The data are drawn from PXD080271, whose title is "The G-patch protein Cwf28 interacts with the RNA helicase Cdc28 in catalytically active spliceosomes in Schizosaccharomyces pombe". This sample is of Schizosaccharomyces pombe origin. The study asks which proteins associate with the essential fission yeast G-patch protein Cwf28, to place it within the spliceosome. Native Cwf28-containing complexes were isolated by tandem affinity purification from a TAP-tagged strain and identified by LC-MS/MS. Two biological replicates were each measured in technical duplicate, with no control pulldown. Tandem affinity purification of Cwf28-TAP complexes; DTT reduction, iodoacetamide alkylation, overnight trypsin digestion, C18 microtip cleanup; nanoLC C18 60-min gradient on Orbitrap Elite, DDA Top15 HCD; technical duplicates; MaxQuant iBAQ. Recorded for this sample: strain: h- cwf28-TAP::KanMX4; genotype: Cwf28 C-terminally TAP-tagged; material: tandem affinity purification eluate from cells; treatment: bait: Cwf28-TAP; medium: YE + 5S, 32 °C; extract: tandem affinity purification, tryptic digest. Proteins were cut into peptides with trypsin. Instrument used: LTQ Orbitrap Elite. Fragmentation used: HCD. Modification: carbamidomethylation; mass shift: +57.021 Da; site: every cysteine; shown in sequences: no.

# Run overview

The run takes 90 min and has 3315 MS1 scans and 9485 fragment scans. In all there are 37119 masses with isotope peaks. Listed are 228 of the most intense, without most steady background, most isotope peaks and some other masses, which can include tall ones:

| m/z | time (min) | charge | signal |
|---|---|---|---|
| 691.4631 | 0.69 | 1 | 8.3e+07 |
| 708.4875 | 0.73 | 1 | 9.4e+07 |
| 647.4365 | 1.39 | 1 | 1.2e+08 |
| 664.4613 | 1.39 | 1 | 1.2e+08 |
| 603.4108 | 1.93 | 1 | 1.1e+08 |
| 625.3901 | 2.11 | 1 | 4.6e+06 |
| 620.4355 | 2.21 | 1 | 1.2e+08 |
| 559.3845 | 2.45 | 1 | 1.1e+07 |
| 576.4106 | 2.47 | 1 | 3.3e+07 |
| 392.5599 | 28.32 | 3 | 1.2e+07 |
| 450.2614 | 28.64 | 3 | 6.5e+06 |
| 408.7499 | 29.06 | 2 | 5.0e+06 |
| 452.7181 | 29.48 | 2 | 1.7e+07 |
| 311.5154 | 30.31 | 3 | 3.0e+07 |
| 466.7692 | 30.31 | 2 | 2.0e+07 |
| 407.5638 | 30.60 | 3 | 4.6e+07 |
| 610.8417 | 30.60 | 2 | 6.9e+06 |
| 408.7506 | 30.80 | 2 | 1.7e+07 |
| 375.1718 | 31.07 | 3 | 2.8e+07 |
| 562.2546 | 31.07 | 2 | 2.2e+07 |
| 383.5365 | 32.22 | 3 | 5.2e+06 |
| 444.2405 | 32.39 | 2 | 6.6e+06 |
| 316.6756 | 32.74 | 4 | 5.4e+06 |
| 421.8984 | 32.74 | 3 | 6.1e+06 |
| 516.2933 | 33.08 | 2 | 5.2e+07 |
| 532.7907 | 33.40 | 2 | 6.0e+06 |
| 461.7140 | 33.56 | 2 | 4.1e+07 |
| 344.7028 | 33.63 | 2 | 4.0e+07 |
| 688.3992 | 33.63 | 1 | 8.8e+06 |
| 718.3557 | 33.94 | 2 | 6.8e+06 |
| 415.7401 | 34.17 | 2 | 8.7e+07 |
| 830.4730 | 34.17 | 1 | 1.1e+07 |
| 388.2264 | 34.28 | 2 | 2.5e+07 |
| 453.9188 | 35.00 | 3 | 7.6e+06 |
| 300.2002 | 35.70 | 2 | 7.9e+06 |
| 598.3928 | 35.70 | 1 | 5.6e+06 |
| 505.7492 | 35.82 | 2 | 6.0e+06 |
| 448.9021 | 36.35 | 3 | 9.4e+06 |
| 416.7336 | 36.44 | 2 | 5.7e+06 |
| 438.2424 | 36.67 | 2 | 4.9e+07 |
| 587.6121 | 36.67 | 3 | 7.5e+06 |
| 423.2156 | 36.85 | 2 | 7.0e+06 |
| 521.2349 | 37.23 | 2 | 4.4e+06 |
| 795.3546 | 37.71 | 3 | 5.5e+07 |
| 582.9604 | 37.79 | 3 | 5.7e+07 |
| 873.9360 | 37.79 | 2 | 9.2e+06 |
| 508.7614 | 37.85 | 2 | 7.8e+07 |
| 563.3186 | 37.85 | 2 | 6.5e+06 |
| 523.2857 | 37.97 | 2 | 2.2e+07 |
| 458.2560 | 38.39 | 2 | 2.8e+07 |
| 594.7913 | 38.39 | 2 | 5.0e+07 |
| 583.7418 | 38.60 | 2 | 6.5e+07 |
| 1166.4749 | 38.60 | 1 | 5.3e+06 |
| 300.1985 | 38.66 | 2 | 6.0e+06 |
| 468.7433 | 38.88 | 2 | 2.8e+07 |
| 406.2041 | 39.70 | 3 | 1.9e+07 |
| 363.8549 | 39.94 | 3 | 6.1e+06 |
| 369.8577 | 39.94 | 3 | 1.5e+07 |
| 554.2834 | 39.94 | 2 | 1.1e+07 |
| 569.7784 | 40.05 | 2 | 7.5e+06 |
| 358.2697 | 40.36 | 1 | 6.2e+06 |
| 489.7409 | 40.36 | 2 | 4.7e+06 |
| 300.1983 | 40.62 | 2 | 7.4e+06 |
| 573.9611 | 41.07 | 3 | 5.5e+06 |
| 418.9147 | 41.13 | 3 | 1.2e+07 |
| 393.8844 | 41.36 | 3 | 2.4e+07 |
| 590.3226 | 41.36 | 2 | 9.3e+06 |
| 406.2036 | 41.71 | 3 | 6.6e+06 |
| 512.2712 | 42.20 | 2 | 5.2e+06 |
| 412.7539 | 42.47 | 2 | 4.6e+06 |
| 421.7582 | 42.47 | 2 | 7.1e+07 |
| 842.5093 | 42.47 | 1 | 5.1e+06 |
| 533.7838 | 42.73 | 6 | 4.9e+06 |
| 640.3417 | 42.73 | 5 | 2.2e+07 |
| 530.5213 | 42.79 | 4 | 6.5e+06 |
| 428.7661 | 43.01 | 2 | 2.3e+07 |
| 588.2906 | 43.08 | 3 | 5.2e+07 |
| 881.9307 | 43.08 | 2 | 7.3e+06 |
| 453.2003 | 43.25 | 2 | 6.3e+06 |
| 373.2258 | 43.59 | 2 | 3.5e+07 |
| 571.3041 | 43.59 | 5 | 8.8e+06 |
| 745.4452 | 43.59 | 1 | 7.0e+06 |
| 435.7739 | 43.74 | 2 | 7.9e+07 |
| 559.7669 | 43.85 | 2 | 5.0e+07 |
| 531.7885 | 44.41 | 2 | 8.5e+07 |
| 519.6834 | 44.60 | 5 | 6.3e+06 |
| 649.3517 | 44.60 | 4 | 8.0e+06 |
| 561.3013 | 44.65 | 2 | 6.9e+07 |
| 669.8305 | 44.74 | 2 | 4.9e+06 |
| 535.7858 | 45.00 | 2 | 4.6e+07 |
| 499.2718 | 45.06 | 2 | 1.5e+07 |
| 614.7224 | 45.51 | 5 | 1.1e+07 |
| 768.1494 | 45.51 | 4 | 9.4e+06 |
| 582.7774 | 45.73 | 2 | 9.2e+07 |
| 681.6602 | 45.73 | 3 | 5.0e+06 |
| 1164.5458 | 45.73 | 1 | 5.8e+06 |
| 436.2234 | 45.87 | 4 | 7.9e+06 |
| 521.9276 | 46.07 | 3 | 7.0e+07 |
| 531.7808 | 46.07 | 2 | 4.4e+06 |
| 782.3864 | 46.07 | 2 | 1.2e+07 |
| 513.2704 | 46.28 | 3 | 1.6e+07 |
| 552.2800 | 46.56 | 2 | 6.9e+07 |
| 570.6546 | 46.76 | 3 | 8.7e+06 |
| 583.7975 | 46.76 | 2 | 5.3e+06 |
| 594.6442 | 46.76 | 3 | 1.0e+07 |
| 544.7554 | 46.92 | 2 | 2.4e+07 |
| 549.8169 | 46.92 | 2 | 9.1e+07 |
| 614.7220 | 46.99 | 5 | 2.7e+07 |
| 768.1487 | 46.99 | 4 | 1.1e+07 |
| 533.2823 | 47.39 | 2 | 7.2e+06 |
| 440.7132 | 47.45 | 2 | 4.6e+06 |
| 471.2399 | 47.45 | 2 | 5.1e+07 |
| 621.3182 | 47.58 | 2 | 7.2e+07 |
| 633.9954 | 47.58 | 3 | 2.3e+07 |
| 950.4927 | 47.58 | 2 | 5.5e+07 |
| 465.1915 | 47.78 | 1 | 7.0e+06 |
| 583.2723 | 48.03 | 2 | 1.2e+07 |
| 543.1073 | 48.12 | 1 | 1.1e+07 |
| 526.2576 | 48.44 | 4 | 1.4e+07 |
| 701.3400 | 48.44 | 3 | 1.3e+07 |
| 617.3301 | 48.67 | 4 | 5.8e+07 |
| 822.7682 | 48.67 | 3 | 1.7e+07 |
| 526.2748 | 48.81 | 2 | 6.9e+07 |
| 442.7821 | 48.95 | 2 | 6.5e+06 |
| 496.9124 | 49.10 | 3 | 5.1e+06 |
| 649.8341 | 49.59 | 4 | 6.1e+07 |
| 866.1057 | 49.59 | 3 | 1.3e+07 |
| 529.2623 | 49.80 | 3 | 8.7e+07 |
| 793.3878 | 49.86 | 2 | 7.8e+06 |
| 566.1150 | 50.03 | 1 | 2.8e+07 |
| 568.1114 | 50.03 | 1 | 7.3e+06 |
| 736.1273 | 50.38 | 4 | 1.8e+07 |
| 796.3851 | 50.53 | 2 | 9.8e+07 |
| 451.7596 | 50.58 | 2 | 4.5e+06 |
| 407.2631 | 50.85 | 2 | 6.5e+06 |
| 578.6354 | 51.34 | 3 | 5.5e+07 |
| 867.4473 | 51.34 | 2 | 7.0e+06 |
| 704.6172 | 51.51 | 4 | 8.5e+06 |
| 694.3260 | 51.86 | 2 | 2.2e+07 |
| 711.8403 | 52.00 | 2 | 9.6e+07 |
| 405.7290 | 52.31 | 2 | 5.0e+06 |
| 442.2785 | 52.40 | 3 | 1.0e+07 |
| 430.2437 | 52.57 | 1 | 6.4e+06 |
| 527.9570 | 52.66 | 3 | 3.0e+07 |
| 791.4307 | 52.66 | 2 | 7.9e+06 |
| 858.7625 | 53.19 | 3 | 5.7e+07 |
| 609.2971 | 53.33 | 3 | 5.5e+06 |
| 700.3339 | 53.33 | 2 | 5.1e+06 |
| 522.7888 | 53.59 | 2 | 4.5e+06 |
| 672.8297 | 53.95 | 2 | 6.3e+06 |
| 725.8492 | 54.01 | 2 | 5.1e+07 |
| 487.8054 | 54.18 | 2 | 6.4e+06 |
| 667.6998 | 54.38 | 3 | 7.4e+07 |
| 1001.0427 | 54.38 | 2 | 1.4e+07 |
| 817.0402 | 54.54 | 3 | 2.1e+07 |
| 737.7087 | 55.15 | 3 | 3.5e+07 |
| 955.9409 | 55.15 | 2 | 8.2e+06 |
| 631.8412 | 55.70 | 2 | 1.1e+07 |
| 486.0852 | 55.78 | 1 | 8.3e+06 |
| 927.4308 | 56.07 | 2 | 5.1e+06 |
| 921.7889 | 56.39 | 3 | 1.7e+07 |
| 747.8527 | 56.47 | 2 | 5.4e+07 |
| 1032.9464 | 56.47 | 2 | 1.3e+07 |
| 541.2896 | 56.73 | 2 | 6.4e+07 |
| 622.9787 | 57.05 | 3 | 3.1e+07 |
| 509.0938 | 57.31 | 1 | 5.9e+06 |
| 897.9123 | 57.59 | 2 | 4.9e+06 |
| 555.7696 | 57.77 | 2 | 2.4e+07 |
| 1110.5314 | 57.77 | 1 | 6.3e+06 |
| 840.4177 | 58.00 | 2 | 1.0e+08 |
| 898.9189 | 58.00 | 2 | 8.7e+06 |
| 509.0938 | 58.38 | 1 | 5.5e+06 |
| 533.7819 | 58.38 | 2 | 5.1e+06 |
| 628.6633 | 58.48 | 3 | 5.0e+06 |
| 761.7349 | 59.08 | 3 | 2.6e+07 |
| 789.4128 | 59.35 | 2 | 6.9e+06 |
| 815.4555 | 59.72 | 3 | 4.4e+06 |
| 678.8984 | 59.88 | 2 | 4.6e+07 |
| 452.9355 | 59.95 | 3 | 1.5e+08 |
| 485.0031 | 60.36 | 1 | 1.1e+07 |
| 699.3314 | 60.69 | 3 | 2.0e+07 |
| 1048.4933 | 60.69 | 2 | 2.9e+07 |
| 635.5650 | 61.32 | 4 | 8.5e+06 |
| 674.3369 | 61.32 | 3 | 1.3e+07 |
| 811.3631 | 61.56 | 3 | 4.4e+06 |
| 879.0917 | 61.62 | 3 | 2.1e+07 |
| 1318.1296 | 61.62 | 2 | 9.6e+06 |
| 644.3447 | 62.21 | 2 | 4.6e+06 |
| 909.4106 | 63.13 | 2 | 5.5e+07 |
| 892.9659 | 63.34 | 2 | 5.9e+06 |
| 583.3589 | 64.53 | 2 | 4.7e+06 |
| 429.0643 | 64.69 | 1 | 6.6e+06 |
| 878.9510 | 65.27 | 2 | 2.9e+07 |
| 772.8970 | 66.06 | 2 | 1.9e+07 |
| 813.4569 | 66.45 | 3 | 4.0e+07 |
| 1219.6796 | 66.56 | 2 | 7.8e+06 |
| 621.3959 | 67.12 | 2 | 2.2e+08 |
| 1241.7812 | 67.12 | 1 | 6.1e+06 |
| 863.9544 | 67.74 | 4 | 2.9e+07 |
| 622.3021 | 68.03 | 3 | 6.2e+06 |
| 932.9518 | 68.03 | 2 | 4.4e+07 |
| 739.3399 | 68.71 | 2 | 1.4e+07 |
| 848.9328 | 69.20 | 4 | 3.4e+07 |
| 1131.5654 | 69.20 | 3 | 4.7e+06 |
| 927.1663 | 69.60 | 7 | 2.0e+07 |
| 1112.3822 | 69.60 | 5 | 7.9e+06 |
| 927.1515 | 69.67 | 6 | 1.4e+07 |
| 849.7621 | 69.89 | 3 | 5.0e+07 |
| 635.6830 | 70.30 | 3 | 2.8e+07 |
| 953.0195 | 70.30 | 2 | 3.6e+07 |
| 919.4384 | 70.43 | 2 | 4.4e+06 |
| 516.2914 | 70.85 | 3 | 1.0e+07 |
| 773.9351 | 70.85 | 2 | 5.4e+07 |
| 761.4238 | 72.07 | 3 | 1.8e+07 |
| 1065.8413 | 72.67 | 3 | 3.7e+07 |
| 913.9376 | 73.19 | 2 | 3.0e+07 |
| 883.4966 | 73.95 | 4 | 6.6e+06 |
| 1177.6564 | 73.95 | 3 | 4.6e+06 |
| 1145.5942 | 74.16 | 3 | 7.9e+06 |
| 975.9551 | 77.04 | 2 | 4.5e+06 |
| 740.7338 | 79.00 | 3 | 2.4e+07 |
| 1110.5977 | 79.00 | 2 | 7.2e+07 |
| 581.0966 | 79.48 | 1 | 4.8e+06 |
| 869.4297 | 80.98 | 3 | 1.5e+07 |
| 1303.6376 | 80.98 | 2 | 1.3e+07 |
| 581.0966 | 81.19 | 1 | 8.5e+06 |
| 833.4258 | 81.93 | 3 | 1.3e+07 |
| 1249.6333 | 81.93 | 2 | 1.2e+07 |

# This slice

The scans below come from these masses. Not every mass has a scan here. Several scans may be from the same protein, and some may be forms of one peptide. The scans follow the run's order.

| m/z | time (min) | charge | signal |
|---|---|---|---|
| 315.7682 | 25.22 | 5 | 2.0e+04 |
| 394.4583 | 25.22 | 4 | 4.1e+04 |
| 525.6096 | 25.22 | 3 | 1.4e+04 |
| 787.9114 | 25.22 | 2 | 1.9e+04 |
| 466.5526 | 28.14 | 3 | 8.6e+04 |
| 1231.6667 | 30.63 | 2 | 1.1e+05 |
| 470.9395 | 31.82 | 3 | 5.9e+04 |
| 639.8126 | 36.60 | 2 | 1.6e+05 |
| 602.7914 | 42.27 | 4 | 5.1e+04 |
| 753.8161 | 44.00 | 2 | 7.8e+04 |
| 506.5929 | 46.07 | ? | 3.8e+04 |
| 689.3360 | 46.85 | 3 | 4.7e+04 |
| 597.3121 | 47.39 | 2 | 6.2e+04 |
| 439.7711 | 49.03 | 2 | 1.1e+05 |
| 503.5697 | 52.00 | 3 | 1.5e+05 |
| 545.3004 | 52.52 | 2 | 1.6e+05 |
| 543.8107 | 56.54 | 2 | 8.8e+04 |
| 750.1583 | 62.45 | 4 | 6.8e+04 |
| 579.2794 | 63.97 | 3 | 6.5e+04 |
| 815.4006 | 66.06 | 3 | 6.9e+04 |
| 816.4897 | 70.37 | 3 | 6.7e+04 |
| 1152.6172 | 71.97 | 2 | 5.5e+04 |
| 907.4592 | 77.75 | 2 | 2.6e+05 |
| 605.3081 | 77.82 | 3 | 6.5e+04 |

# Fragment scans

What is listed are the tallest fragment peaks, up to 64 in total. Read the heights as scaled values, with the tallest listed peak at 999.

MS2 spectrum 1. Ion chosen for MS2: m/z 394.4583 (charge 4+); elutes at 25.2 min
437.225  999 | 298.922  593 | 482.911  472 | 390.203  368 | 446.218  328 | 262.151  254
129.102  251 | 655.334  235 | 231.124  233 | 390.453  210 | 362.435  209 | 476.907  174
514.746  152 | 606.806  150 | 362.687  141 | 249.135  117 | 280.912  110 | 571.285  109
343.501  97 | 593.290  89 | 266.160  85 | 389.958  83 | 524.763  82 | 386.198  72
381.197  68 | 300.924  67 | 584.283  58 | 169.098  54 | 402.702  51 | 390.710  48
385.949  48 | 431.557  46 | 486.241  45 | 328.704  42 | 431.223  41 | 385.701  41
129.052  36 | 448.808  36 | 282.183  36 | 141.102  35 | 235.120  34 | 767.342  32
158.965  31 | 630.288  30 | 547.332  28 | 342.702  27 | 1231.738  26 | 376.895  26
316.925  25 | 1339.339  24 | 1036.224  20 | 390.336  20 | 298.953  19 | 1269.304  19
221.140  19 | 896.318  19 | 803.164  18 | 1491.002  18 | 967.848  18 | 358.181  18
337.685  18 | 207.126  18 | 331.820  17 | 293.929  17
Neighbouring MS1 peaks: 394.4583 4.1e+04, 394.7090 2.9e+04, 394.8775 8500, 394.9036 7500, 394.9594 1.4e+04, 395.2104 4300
Peak identities:
y2	262.151
y7(2+)	402.702
y8(2+)	446.218
y9(2+)	514.746
y9(3+)	343.501
y10(2+)	571.285
y10(3+)	381.197
y11(2+)	606.806
y12(2+)	655.334
y12(3+)	437.225
y13(3+)	482.911
y13(4+)	362.435
b2	266.160
b5	547.332
b6(2+)	342.702
b2-NH3	249.135
precursor-H2O(4+)	389.958
precursor-NH3(4+)	390.203
internal PA-CO	141.102
internal PA	169.098
internal HP-CO	207.126
internal HP	235.120
internal PAL	282.183
y13(4+) M+1	362.687
precursor-NH3(4+) M+1	390.453
Rank 1: KHPALHSSRPSDSR
Match confidence: 0.99

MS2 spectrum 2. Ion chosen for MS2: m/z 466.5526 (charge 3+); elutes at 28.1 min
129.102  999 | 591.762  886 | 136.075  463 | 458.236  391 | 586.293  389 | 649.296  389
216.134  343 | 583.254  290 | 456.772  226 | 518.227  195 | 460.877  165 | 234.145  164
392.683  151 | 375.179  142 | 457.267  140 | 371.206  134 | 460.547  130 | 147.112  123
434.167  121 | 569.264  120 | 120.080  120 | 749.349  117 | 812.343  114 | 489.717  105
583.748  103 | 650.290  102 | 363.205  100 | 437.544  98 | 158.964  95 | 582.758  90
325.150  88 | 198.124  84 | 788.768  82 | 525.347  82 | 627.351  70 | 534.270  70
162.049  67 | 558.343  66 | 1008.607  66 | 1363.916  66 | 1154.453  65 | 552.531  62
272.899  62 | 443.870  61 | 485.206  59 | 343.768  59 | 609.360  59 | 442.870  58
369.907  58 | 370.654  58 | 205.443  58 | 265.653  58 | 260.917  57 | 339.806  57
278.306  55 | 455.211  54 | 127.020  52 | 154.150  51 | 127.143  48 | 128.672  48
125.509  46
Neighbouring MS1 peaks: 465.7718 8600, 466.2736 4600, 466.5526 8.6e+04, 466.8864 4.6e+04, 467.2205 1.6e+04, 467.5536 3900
Peak identities:
y1	147.112
y2	234.145
y3	371.206
y4	458.236
y5	586.293
y6	749.349
y6(2+)	375.179
y8(2+)	489.717
y9(2+)	518.227
y10(2+)	591.762
y11(3+)	437.544
b2	216.134
b3	363.205
b5	534.270
b6	649.296
b6(2+)	325.150
b10(2+)	582.758
y1-H2O	129.102
y5-NH3	569.264
y10-NH3(2+)	583.254
b2-H2O	198.124
precursor-H2O(3+)	460.547
precursor-NH3(3+)	460.877
internal FGND	434.167
immonium F	120.080
immonium Y	136.075
Rank 1: SKFGNDYQSHSK
Match confidence: 0.99

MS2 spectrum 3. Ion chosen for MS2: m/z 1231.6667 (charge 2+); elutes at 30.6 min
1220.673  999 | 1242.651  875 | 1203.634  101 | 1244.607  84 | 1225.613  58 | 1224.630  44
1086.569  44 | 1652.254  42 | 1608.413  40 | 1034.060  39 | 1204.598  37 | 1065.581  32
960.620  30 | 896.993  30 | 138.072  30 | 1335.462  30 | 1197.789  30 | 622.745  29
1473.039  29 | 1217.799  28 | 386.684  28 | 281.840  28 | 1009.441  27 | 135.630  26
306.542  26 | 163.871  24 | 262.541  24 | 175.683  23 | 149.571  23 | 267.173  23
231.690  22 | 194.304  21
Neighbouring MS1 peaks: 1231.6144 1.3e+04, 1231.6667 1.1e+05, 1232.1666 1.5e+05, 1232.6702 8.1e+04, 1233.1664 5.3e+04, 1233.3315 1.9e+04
Peak identities: -
Rank 1: no reliable match

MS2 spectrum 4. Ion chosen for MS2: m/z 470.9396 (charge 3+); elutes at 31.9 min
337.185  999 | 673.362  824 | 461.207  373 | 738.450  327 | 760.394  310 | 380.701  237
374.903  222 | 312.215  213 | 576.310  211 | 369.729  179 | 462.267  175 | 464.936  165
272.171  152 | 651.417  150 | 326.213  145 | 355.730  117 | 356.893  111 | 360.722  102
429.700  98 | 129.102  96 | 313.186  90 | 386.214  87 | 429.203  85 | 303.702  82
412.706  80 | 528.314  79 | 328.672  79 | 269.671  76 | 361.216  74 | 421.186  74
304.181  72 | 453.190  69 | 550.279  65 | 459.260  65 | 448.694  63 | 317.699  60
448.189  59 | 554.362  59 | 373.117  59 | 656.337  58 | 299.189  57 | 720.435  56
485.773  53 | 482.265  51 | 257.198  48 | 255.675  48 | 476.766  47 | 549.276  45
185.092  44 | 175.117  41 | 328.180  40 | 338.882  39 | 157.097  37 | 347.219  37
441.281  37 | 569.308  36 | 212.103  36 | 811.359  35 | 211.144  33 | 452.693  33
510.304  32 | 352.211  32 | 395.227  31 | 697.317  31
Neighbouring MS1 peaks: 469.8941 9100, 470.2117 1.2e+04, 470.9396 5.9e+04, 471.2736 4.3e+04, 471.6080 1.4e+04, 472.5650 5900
Peak identities:
y1	175.117
y4	462.267
y5	576.310
y6	673.362
y6(2+)	337.185
y7	760.394
y7(2+)	380.701
y9(2+)	485.773
b2	257.198
b2(2+)	129.102
b4	441.281
b5(2+)	269.671
b6	651.417
b6(2+)	326.213
b7	738.450
b7(2+)	369.729
y6-NH3	656.337
y6-H2O(2+)	328.180
y6-NH3(2+)	328.672
y9-H2O(2+)	476.766
b6-NH3(2+)	317.699
b7-H2O	720.435
b7-H2O(2+)	360.722
b7-NH3(2+)	361.216
precursor-H2O(3+)	464.936
internal PS-CO	157.097
internal PS	185.092
internal PL	211.144
internal PN	212.103
internal KPS	313.186
internal PSPL	395.227
Rank 1: KKPSPLSPNSSIR
Match confidence: 0.99

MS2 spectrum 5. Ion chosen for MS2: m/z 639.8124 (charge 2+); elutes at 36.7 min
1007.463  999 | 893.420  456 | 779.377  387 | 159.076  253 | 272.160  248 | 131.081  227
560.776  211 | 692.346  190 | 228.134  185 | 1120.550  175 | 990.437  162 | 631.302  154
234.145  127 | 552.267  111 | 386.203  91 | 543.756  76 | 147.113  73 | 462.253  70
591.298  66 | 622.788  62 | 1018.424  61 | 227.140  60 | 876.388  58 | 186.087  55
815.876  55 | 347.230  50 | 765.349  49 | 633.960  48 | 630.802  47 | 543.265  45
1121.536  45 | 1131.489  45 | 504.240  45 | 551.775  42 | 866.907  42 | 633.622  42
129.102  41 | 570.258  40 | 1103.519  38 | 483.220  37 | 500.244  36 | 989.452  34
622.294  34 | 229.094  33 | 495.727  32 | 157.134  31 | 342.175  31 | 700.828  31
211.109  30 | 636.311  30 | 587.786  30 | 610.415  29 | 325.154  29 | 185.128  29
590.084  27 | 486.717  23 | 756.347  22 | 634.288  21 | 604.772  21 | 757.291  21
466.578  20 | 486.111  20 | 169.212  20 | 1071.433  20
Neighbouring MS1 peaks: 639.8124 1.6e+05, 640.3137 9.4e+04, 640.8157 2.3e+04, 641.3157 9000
Peak identities:
y1	147.113
y2	234.145
y3	347.230
y4	462.253
y5	591.298
y6	692.346
y7	779.377
y8	893.420
y9	1007.463
y9(2+)	504.240
y10	1120.550
y10(2+)	560.776
b2	159.076
b3	272.160
b4	386.203
b5	500.244
y1-H2O	129.102
y8-NH3	876.388
y9-H2O	989.452
y9-NH3	990.437
y9-NH3(2+)	495.727
y10-NH3	1103.519
y10-H2O(2+)	551.775
y10-NH3(2+)	552.267
y11-NH3(2+)	587.786
b5-NH3	483.220
a2	131.081
precursor-H2O(2+)	630.802
precursor-NH3(2+)	631.302
internal AI-CO	157.134
internal AI	185.128
internal IN	228.134
internal NN	229.094
internal INN	342.175
Rank 1: SAINNSTEDLSK
Match confidence: 0.99

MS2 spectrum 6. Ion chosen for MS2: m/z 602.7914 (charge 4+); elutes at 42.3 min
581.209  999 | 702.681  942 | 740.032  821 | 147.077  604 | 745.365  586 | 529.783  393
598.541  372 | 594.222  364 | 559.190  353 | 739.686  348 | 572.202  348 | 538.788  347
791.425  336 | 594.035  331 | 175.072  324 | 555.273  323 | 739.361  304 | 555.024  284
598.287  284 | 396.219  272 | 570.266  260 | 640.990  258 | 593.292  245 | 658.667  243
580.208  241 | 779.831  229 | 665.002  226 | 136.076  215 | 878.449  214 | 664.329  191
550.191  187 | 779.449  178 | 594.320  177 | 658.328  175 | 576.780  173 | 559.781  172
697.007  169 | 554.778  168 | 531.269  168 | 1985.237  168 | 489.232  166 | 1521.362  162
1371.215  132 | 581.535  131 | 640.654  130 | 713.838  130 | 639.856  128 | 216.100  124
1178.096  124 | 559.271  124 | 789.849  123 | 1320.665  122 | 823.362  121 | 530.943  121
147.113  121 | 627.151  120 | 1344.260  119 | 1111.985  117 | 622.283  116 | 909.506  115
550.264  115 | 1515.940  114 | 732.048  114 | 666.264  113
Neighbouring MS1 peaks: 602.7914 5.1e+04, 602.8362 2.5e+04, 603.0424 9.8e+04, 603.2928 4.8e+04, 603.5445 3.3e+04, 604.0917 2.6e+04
Peak identities:
y1	147.113
y7	791.425
y7(2+)	396.219
y8	878.449
y14(3+)	530.943
y17(3+)	640.654
y18(3+)	664.329
y19(3+)	702.681
y20(3+)	745.365
b2	175.072
y11-H2O(2+)	593.292
a2	147.077
precursor-H2O(4+)	598.287
precursor-NH3(4+)	598.541
y17(3+) M+1	640.990
Rank 1: SSQDATIDHHLTSHSPESIAFK
Match confidence: 0.90

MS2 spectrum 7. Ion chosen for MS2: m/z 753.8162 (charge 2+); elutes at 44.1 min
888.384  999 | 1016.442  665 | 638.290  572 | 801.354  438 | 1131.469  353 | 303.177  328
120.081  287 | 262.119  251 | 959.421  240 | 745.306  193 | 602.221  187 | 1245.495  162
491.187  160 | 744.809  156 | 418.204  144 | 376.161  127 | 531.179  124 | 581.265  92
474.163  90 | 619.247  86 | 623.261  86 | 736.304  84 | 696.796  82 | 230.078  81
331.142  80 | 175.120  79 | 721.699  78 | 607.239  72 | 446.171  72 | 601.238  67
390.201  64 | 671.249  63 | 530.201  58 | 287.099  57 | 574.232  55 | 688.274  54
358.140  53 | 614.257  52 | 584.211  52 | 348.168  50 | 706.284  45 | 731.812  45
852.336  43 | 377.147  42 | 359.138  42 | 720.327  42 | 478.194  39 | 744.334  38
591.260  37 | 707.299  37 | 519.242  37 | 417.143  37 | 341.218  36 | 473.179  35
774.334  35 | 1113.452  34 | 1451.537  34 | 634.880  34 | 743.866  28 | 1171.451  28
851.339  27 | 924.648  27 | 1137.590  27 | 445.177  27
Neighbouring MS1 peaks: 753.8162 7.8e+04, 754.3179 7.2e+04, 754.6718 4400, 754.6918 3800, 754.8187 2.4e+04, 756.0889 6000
Peak identities:
y1	175.120
y2	303.177
y3	418.204
y4	581.265
y5	638.290
y6	801.354
y7	888.384
y8	959.421
y9	1016.442
y10	1131.469
y11(2+)	623.261
y12(2+)	696.796
b3	262.119
b4	376.161
b5	491.187
b7	619.247
b8	706.284
y10-H2O	1113.452
y11-H2O(2+)	614.257
b4-NH3	359.138
b5-H2O	473.179
b5-NH3	474.163
b6-H2O	530.201
b6-NH3	531.179
b7-H2O	601.238
b7-NH3	602.221
b8-H2O	688.274
b9-H2O	851.339
a4	348.168
precursor-H2O(2+)	744.809
precursor-NH3(2+)	745.306
internal ND	230.078
internal NDG	287.099
internal FND	377.147
immonium F	120.081
Rank 1: GGFNDGASYGYDQR
Match confidence: 0.99

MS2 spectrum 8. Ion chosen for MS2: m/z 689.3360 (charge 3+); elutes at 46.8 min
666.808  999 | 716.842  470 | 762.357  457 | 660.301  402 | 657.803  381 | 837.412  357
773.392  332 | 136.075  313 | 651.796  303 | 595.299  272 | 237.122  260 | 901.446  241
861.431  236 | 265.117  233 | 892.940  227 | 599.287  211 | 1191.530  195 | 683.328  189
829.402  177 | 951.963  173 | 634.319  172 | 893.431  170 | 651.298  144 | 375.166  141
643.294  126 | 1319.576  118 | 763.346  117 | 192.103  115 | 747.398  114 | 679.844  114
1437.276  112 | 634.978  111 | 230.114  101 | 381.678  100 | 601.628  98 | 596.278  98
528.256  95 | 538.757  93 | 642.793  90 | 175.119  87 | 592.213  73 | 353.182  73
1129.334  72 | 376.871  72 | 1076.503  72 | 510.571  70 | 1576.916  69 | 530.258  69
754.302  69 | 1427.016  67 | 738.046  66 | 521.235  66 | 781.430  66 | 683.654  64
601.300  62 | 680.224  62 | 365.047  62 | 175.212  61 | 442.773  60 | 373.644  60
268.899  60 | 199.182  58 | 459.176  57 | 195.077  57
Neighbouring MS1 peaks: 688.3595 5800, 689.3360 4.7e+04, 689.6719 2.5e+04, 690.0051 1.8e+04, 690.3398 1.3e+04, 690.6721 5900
Peak identities:
y1	175.119
y4	528.256
y5	599.287
y6	762.357
y6(2+)	381.678
y7	861.431
y9	1076.503
y9(2+)	538.757
y10	1191.530
y10(2+)	596.278
y11	1319.576
y11(2+)	660.301
y12(2+)	716.842
y13(2+)	773.392
y14(2+)	837.412
y15(2+)	901.446
y15(3+)	601.300
y16(2+)	951.963
y16(3+)	634.978
b2	265.117
b4	521.235
b5	634.319
b6	747.398
y11-H2O(2+)	651.298
y11-NH3(2+)	651.796
y15-NH3(2+)	892.940
b3-H2O	375.166
a2	237.122
precursor-H2O(3+)	683.328
precursor-NH3(3+)	683.654
internal TQ	230.114
immonium Y	136.075
Rank 1: YTQQLIQDSQVYAEHSR
Match confidence: 0.99

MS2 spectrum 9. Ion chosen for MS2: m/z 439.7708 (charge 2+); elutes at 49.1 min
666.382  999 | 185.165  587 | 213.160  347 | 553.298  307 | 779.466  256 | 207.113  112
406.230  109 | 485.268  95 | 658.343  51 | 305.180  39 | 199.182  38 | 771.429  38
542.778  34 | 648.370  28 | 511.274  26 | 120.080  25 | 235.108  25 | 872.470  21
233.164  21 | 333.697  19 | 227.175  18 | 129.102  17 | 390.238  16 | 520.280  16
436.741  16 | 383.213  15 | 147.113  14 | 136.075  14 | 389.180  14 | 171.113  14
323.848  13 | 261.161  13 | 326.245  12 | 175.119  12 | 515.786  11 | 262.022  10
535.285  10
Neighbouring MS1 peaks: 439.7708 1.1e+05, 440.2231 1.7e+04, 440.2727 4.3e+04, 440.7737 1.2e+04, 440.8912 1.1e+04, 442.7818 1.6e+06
Peak identities:
y1	147.113
y3	305.180
y4	406.230
y5	553.298
y6	666.382
y6(2+)	333.697
y7	779.466
y7(2+)	390.238
b2	213.160
b3	326.245
y1-H2O	129.102
y5-H2O	535.285
y6-H2O	648.370
a2	185.165
internal LI-CO	199.182
internal LI	227.175
internal IF-CO	233.164
internal IF	261.161
immonium F	120.080
Rank 1: VLIFTGTK
Match confidence: 0.99

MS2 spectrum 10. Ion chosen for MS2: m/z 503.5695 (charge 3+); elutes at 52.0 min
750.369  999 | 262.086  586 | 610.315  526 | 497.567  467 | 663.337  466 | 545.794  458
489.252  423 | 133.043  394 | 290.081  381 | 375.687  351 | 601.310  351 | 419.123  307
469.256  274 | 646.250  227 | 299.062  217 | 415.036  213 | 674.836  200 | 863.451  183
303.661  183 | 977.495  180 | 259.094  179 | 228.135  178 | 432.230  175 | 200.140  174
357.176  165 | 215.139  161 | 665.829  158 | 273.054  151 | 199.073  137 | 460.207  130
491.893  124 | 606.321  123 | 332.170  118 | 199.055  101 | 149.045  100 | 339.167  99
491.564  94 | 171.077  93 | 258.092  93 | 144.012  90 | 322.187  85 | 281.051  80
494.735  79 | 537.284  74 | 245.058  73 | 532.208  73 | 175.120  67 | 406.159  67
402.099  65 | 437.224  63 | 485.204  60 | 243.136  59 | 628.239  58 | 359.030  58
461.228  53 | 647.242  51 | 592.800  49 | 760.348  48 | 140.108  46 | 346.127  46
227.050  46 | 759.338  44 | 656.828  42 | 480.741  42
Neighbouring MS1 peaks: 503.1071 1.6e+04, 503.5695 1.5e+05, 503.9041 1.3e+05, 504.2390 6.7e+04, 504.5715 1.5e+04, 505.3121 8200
Peak identities:
y1	175.120
y2	322.187
y3	469.256
y4	606.321
y4(2+)	303.661
y5	663.337
y5(2+)	332.170
y6	750.369
y6(2+)	375.687
y7	863.451
y7(2+)	432.230
y8	977.495
y8(2+)	489.252
y9(2+)	545.794
y10(2+)	610.315
y11(2+)	674.836
b2	290.081
b3	419.123
b4	532.208
b5	646.250
b6	759.338
y8-NH3(2+)	480.741
y9-NH3(2+)	537.284
y10-H2O(2+)	601.310
y11-H2O(2+)	665.829
b5-H2O	628.239
a1	133.043
a2	262.086
precursor-H2O(3+)	497.567
internal LN-CO	200.140
internal EL-CO	215.139
internal LN	228.135
internal EL	243.136
internal EE	259.094
internal ELN-H2O	339.167
internal ELN	357.176
Rank 1: CEELNISGHFFR
Match confidence: 0.99

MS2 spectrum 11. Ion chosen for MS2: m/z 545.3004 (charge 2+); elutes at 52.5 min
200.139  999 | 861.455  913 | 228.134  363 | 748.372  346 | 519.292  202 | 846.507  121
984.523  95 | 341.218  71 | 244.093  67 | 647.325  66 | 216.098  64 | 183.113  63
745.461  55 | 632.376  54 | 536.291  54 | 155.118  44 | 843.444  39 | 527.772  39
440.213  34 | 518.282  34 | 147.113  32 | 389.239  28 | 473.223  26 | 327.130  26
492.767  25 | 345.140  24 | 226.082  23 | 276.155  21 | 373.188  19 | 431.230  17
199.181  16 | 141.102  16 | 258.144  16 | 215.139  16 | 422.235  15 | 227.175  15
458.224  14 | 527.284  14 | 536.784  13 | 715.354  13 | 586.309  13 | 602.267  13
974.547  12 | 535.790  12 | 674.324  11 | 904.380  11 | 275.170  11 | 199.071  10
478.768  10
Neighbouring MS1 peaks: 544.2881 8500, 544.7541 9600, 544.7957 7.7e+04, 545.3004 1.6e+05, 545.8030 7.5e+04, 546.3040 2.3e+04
Peak identities:
y1	147.113
y2	275.170
y3	422.235
y4	519.292
y5	632.376
y6	745.461
y7	846.507
b2	244.093
b3	345.140
b4	458.224
y2-NH3	258.144
b2-H2O	226.082
b3-H2O	327.130
b4-H2O	440.213
a2	216.098
precursor-H2O(2+)	536.291
precursor-NH3(2+)	536.784
Rank 1: NETLIPFQK
Match confidence: 0.99
Probably co-isolated: NILTEELEK, charge 2, m/z 544.79; its peaks: b2 228.134, y2 276.155, b3 341.218, y3 389.239, y4 518.282, y5 647.325, y6 748.372, y7 861.455

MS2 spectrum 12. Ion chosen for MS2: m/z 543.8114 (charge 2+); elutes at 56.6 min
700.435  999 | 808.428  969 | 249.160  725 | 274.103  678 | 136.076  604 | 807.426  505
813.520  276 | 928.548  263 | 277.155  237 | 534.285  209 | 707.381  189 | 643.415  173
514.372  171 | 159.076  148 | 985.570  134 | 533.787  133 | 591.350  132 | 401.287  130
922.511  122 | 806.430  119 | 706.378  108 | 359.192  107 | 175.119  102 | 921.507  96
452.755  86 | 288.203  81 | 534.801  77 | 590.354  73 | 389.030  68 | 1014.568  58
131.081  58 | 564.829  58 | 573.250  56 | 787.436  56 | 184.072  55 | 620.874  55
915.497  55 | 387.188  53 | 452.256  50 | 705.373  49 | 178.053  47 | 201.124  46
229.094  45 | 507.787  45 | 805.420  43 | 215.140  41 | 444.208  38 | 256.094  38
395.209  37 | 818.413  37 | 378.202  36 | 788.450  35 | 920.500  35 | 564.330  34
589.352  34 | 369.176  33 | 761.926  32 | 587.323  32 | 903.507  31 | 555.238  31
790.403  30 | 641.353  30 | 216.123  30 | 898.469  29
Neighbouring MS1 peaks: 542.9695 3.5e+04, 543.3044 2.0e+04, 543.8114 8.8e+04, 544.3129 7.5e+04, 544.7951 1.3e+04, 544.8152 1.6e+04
Peak identities:
y1	175.119
y2	288.203
y3	401.287
y4	514.372
y5	643.415
y6	700.435
y7	813.520
y8	928.548
y9	985.570
b2	159.076
b3	274.103
b4	387.188
b5	444.208
b6	573.250
b3-H2O	256.094
b4-H2O	369.176
b6-H2O	555.238
a2	131.081
a4	359.192
precursor-H2O(2+)	534.801
Rank 1: TGDLGEILIR
Match confidence: 0.99

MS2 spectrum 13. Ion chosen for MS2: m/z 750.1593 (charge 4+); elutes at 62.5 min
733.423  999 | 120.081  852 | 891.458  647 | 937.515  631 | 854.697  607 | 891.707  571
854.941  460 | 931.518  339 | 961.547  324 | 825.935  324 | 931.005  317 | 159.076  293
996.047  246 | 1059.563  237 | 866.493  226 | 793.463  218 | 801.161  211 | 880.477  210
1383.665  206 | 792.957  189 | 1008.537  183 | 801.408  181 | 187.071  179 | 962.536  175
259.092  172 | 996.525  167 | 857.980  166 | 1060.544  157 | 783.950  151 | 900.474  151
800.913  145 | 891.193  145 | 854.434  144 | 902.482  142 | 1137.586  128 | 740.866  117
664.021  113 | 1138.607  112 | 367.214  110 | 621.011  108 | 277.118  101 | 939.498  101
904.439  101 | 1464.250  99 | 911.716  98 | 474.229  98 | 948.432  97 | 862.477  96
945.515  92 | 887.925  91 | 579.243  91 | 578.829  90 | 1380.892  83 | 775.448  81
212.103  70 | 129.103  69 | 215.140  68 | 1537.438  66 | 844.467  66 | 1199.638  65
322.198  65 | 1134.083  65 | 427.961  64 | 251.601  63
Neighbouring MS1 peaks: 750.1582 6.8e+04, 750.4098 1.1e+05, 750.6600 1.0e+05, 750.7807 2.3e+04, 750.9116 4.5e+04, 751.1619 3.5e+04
Peak identities:
y6	733.423
y6(2+)	367.214
y7	880.477
y8	937.515
y9	1008.537
y10	1137.586
b8	862.477
b9	961.547
b15(2+)	792.957
b16(2+)	866.493
b17(2+)	931.005
b17(3+)	621.011
b18(3+)	664.021
b20(2+)	1059.563
y1-H2O	129.103
b8-H2O	844.467
b15-H2O(2+)	783.950
b16-NH3(2+)	857.980
a2	215.140
immonium F	120.081
b15(2+) M+1	793.463
Rank 1: EIVVHGLNVPKPVTTFEEAGFPNYVLK
Match confidence: 0.90

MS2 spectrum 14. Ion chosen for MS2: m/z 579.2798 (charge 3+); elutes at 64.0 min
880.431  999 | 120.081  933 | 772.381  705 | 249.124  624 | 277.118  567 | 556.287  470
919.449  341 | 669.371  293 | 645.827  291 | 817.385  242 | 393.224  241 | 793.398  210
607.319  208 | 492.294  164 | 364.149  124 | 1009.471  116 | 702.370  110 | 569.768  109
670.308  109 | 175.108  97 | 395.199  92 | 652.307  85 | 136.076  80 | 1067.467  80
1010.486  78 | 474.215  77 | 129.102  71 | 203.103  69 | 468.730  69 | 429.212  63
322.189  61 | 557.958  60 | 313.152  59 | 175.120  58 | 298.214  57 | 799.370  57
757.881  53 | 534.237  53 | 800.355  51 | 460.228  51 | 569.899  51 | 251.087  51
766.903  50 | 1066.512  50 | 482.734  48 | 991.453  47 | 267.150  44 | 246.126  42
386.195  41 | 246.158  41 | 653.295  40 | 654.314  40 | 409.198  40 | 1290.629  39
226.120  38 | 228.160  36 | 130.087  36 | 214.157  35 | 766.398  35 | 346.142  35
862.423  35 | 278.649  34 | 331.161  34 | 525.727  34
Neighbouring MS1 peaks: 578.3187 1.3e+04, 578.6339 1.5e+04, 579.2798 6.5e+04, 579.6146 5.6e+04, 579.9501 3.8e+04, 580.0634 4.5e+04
Peak identities: -
Rank 1: unidentified

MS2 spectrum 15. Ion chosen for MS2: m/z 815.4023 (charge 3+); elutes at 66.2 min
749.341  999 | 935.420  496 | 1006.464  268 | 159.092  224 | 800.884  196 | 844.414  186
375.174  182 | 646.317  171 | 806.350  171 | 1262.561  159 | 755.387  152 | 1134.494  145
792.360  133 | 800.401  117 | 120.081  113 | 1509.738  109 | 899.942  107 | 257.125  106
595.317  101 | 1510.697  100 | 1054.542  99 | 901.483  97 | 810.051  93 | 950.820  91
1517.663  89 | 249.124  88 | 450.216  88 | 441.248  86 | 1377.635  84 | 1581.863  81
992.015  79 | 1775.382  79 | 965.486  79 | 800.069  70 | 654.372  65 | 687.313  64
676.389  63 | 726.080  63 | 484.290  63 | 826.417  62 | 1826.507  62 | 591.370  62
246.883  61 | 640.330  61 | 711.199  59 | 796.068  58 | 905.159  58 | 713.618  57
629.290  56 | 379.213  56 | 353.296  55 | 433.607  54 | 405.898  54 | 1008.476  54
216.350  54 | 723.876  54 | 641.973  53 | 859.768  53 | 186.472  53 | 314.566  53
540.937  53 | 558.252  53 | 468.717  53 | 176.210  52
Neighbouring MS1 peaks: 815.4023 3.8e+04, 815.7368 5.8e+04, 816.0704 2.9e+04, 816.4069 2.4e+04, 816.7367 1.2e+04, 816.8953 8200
Peak identities:
y4	450.216
y7	749.341
y7(2+)	375.174
y8	935.420
y9	1006.464
y11	1262.561
y14(2+)	800.884
y16(2+)	899.942
b6	646.317
b8	844.414
b10	1054.542
y12-NH3(2+)	687.313
b5-NH3	558.252
b6-NH3	629.290
b8-H2O	826.417
internal QQ	257.125
internal PIQQQ	595.317
immonium F	120.081
immonium W	159.092
Rank 1: QLGFEAPTPIQQQAWPMAMSGR
Match confidence: 0.90

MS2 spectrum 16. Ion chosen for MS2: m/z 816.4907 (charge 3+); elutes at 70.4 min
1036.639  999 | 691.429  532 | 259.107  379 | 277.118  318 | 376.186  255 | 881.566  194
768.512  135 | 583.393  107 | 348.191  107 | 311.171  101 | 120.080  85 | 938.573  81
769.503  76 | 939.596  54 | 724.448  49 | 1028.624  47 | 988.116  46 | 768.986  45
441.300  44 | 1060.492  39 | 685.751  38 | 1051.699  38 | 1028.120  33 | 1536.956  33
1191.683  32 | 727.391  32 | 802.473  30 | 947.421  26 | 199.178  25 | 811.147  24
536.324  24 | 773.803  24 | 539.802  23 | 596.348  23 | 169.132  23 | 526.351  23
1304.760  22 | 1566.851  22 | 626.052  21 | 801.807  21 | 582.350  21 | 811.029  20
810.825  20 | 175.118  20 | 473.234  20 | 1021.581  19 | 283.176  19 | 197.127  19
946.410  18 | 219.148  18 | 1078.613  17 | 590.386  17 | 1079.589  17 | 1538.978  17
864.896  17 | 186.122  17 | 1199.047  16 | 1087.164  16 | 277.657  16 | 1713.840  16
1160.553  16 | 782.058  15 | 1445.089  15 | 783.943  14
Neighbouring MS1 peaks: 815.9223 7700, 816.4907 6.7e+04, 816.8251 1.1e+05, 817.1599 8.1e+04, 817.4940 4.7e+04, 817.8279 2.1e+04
Peak identities:
y1	175.118
y5	583.393
y7	768.512
y8(2+)	441.300
y10	1051.699
y10(2+)	526.351
y11(2+)	590.386
y14	1536.956
y14(2+)	768.986
y16(2+)	881.566
y17(2+)	938.573
y18(2+)	988.116
y19(2+)	1036.639
y19(3+)	691.429
y20(3+)	724.448
b2	277.118
b3	376.186
b4	473.234
b13(2+)	727.391
b14	1566.851
b14(2+)	783.943
y19-NH3(2+)	1028.120
b2-H2O	259.107
a3	348.191
precursor-NH3(3+)	810.825
internal VP-CO	169.132
internal GK	186.122
internal VP	197.127
internal GKP	283.176
internal PVN	311.171
immonium F	120.080
y19-NH3(2+) M+1	1028.624
Rank 1: [Acetyl]-SFVPVNPKPFLQGLIGKPVLVR
Match confidence: 0.99

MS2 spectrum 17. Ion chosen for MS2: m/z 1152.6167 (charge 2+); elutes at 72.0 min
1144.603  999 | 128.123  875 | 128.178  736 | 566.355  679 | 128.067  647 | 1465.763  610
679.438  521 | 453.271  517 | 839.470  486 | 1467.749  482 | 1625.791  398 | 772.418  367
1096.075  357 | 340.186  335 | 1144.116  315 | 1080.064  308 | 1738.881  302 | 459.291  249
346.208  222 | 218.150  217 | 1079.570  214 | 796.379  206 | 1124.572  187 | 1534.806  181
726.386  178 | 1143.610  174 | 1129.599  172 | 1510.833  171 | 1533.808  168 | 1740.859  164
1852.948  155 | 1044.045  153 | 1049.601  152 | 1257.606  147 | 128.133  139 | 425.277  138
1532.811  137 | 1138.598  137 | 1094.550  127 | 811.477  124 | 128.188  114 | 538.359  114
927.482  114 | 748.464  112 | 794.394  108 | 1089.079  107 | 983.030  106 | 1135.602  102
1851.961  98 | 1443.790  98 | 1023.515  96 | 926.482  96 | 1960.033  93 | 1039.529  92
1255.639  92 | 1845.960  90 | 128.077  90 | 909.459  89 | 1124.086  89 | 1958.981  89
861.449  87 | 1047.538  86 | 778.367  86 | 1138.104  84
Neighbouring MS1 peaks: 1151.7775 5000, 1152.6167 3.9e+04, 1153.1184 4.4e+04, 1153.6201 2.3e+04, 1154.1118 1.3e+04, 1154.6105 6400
Peak identities: -
Rank 1: unidentified

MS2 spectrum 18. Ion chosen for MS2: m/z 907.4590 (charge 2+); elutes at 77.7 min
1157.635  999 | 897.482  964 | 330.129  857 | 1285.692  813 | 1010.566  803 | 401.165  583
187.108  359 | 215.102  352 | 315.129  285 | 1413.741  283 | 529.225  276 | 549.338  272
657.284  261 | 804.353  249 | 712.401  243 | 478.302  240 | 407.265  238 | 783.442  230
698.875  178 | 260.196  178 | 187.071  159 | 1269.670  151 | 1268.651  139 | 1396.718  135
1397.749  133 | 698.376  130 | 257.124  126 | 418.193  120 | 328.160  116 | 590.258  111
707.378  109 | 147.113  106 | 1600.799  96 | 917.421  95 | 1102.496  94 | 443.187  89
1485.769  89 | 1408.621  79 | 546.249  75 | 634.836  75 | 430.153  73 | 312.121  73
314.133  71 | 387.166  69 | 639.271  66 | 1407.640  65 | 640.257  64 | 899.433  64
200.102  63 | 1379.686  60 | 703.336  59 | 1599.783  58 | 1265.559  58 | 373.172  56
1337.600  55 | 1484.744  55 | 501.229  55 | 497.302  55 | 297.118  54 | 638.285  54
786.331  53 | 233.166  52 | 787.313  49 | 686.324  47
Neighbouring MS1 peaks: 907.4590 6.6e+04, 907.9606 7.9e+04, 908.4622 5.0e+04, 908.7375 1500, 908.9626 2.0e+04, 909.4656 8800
Peak identities:
y1	147.113
y2	260.196
y3	407.265
y4	478.302
y5	549.338
y6	712.401
y7	783.442
y8	897.482
y9	1010.566
y10	1157.635
y11	1285.692
y12	1413.741
y12(2+)	707.378
b2	215.102
b3	330.129
b4	401.165
b5	529.225
b6	657.284
b7	804.353
b13	1407.640
y11-NH3(2+)	634.836
y12-NH3	1396.718
b3-H2O	312.121
b6-H2O	639.271
b6-NH3	640.257
b8-H2O	899.433
a2	187.108
a4	373.172
a5	501.229
internal DA	187.071
internal AQ	200.102
internal QQ	257.124
internal DAQ	315.129
internal AQQ	328.160
internal DAQQ	443.187
Rank 1: DVDAQQFINAYAAFLK
Match confidence: 0.99

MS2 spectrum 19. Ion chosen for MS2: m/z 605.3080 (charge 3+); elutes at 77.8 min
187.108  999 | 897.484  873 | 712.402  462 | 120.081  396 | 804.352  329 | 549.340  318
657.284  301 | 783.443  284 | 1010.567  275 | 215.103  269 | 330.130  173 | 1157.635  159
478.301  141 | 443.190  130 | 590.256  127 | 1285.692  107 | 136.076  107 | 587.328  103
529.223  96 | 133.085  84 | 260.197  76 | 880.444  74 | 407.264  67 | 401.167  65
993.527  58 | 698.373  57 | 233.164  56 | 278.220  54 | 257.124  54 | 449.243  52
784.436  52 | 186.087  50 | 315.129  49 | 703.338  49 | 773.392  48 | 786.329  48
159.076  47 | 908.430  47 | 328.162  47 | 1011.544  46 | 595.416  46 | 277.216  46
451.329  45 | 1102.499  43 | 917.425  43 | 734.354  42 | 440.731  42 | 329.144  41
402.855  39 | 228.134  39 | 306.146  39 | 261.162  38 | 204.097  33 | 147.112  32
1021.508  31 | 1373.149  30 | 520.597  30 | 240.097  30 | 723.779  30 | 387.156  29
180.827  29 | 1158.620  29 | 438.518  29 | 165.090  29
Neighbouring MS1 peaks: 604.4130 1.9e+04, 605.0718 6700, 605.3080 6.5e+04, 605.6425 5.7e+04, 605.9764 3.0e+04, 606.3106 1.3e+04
The same neutral mass as scan 18, in a different charge state and at about the same time. Recurring here: scan 18's y4, y5, y6, y7, y8, y9, y10 and y11.
Peak identities:
y1	147.112
y2	260.197
y3	407.264
y4	478.301
y5	549.340
y6	712.402
y7	783.443
y8	897.484
y8(2+)	449.243
y9	1010.567
y10	1157.635
y11	1285.692
b2	215.103
b3	330.130
b4	401.167
b5	529.223
b6	657.284
b7	804.352
y8-NH3(2+)	440.731
a2	187.108
internal NA	186.087
internal IN	228.134
internal FI-CO	233.164
internal QQ	257.124
internal FI	261.162
internal AYA	306.146
internal DAQ	315.129
internal AQQ	328.162
internal DAQQ	443.190
immonium F	120.081
immonium Y	136.076
Rank 1: DVDAQQFINAYAAFLK
Match confidence: 0.99

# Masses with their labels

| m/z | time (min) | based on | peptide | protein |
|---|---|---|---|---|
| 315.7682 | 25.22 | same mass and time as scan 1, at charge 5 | KHPALHSSRPSDSR | set2 |
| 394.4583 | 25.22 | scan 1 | KHPALHSSRPSDSR | set2 |
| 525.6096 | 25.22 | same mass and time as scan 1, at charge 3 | KHPALHSSRPSDSR | set2 |
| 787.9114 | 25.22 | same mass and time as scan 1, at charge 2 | KHPALHSSRPSDSR | set2 |
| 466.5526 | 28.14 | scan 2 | SKFGNDYQSHSK | set2 |
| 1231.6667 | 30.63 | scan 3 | unassigned | - |
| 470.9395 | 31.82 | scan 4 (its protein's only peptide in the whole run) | KKPSPLSPNSSIR | SPCC70.05c (rests on one peptide) |
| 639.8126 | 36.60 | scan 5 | SAINNSTEDLSK | set2 |
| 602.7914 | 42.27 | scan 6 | SSQDATIDHHLTSHSPESIAFK | set2 |
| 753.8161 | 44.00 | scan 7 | GGFNDGASYGYDQR | dbp2 |
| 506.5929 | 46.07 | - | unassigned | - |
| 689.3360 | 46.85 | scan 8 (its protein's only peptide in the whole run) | YTQQLIQDSQVYAEHSR | taf9 (rests on one peptide) |
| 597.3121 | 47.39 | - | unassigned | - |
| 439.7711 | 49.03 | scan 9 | VLIFTGTK | dbp2 |
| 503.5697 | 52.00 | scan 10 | CEELNISGHFFR | rpl1602 (or a close relative) |
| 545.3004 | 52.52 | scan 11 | NETLIPFQK | dbp2 |
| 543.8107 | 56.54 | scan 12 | TGDLGEILIR | smf1 |
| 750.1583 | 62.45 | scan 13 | EIVVHGLNVPKPVTTFEEAGFPNYVLK | dbp2 |
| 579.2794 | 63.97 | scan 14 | unassigned | - |
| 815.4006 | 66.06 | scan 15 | QLGFEAPTPIQQQAWPMAMSGR | dbp2 |
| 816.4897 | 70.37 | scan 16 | [Acetyl]-SFVPVNPKPFLQGLIGKPVLVR | smf1 |
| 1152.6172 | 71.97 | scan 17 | unassigned | - |
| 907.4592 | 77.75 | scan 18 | DVDAQQFINAYAAFLK | rps1902 |
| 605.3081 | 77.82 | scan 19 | DVDAQQFINAYAAFLK | rps1902 |

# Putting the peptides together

- Scans 1, 2, 5 and 6: 4 peptides of Histone-lysine N-methyltransferase, H3 lysine-36 specific (set2, O14026). These scans cover residues 539-564, 567-578 and 679-700 of its 798 residues.
- Scans 7, 9, 11, 13 and 15: 5 peptides of ATP-dependent RNA helicase dbp2 (dbp2, P24782). These scans cover residues 40-53, 76-84, 109-135, 139-160 and 372-379 of its 550 residues.
- Scans 12 and 16: 2 peptides of Small nuclear ribonucleoprotein F (smf1, O59734). These scans cover residues 2-23 and 57-66 of its 78 residues.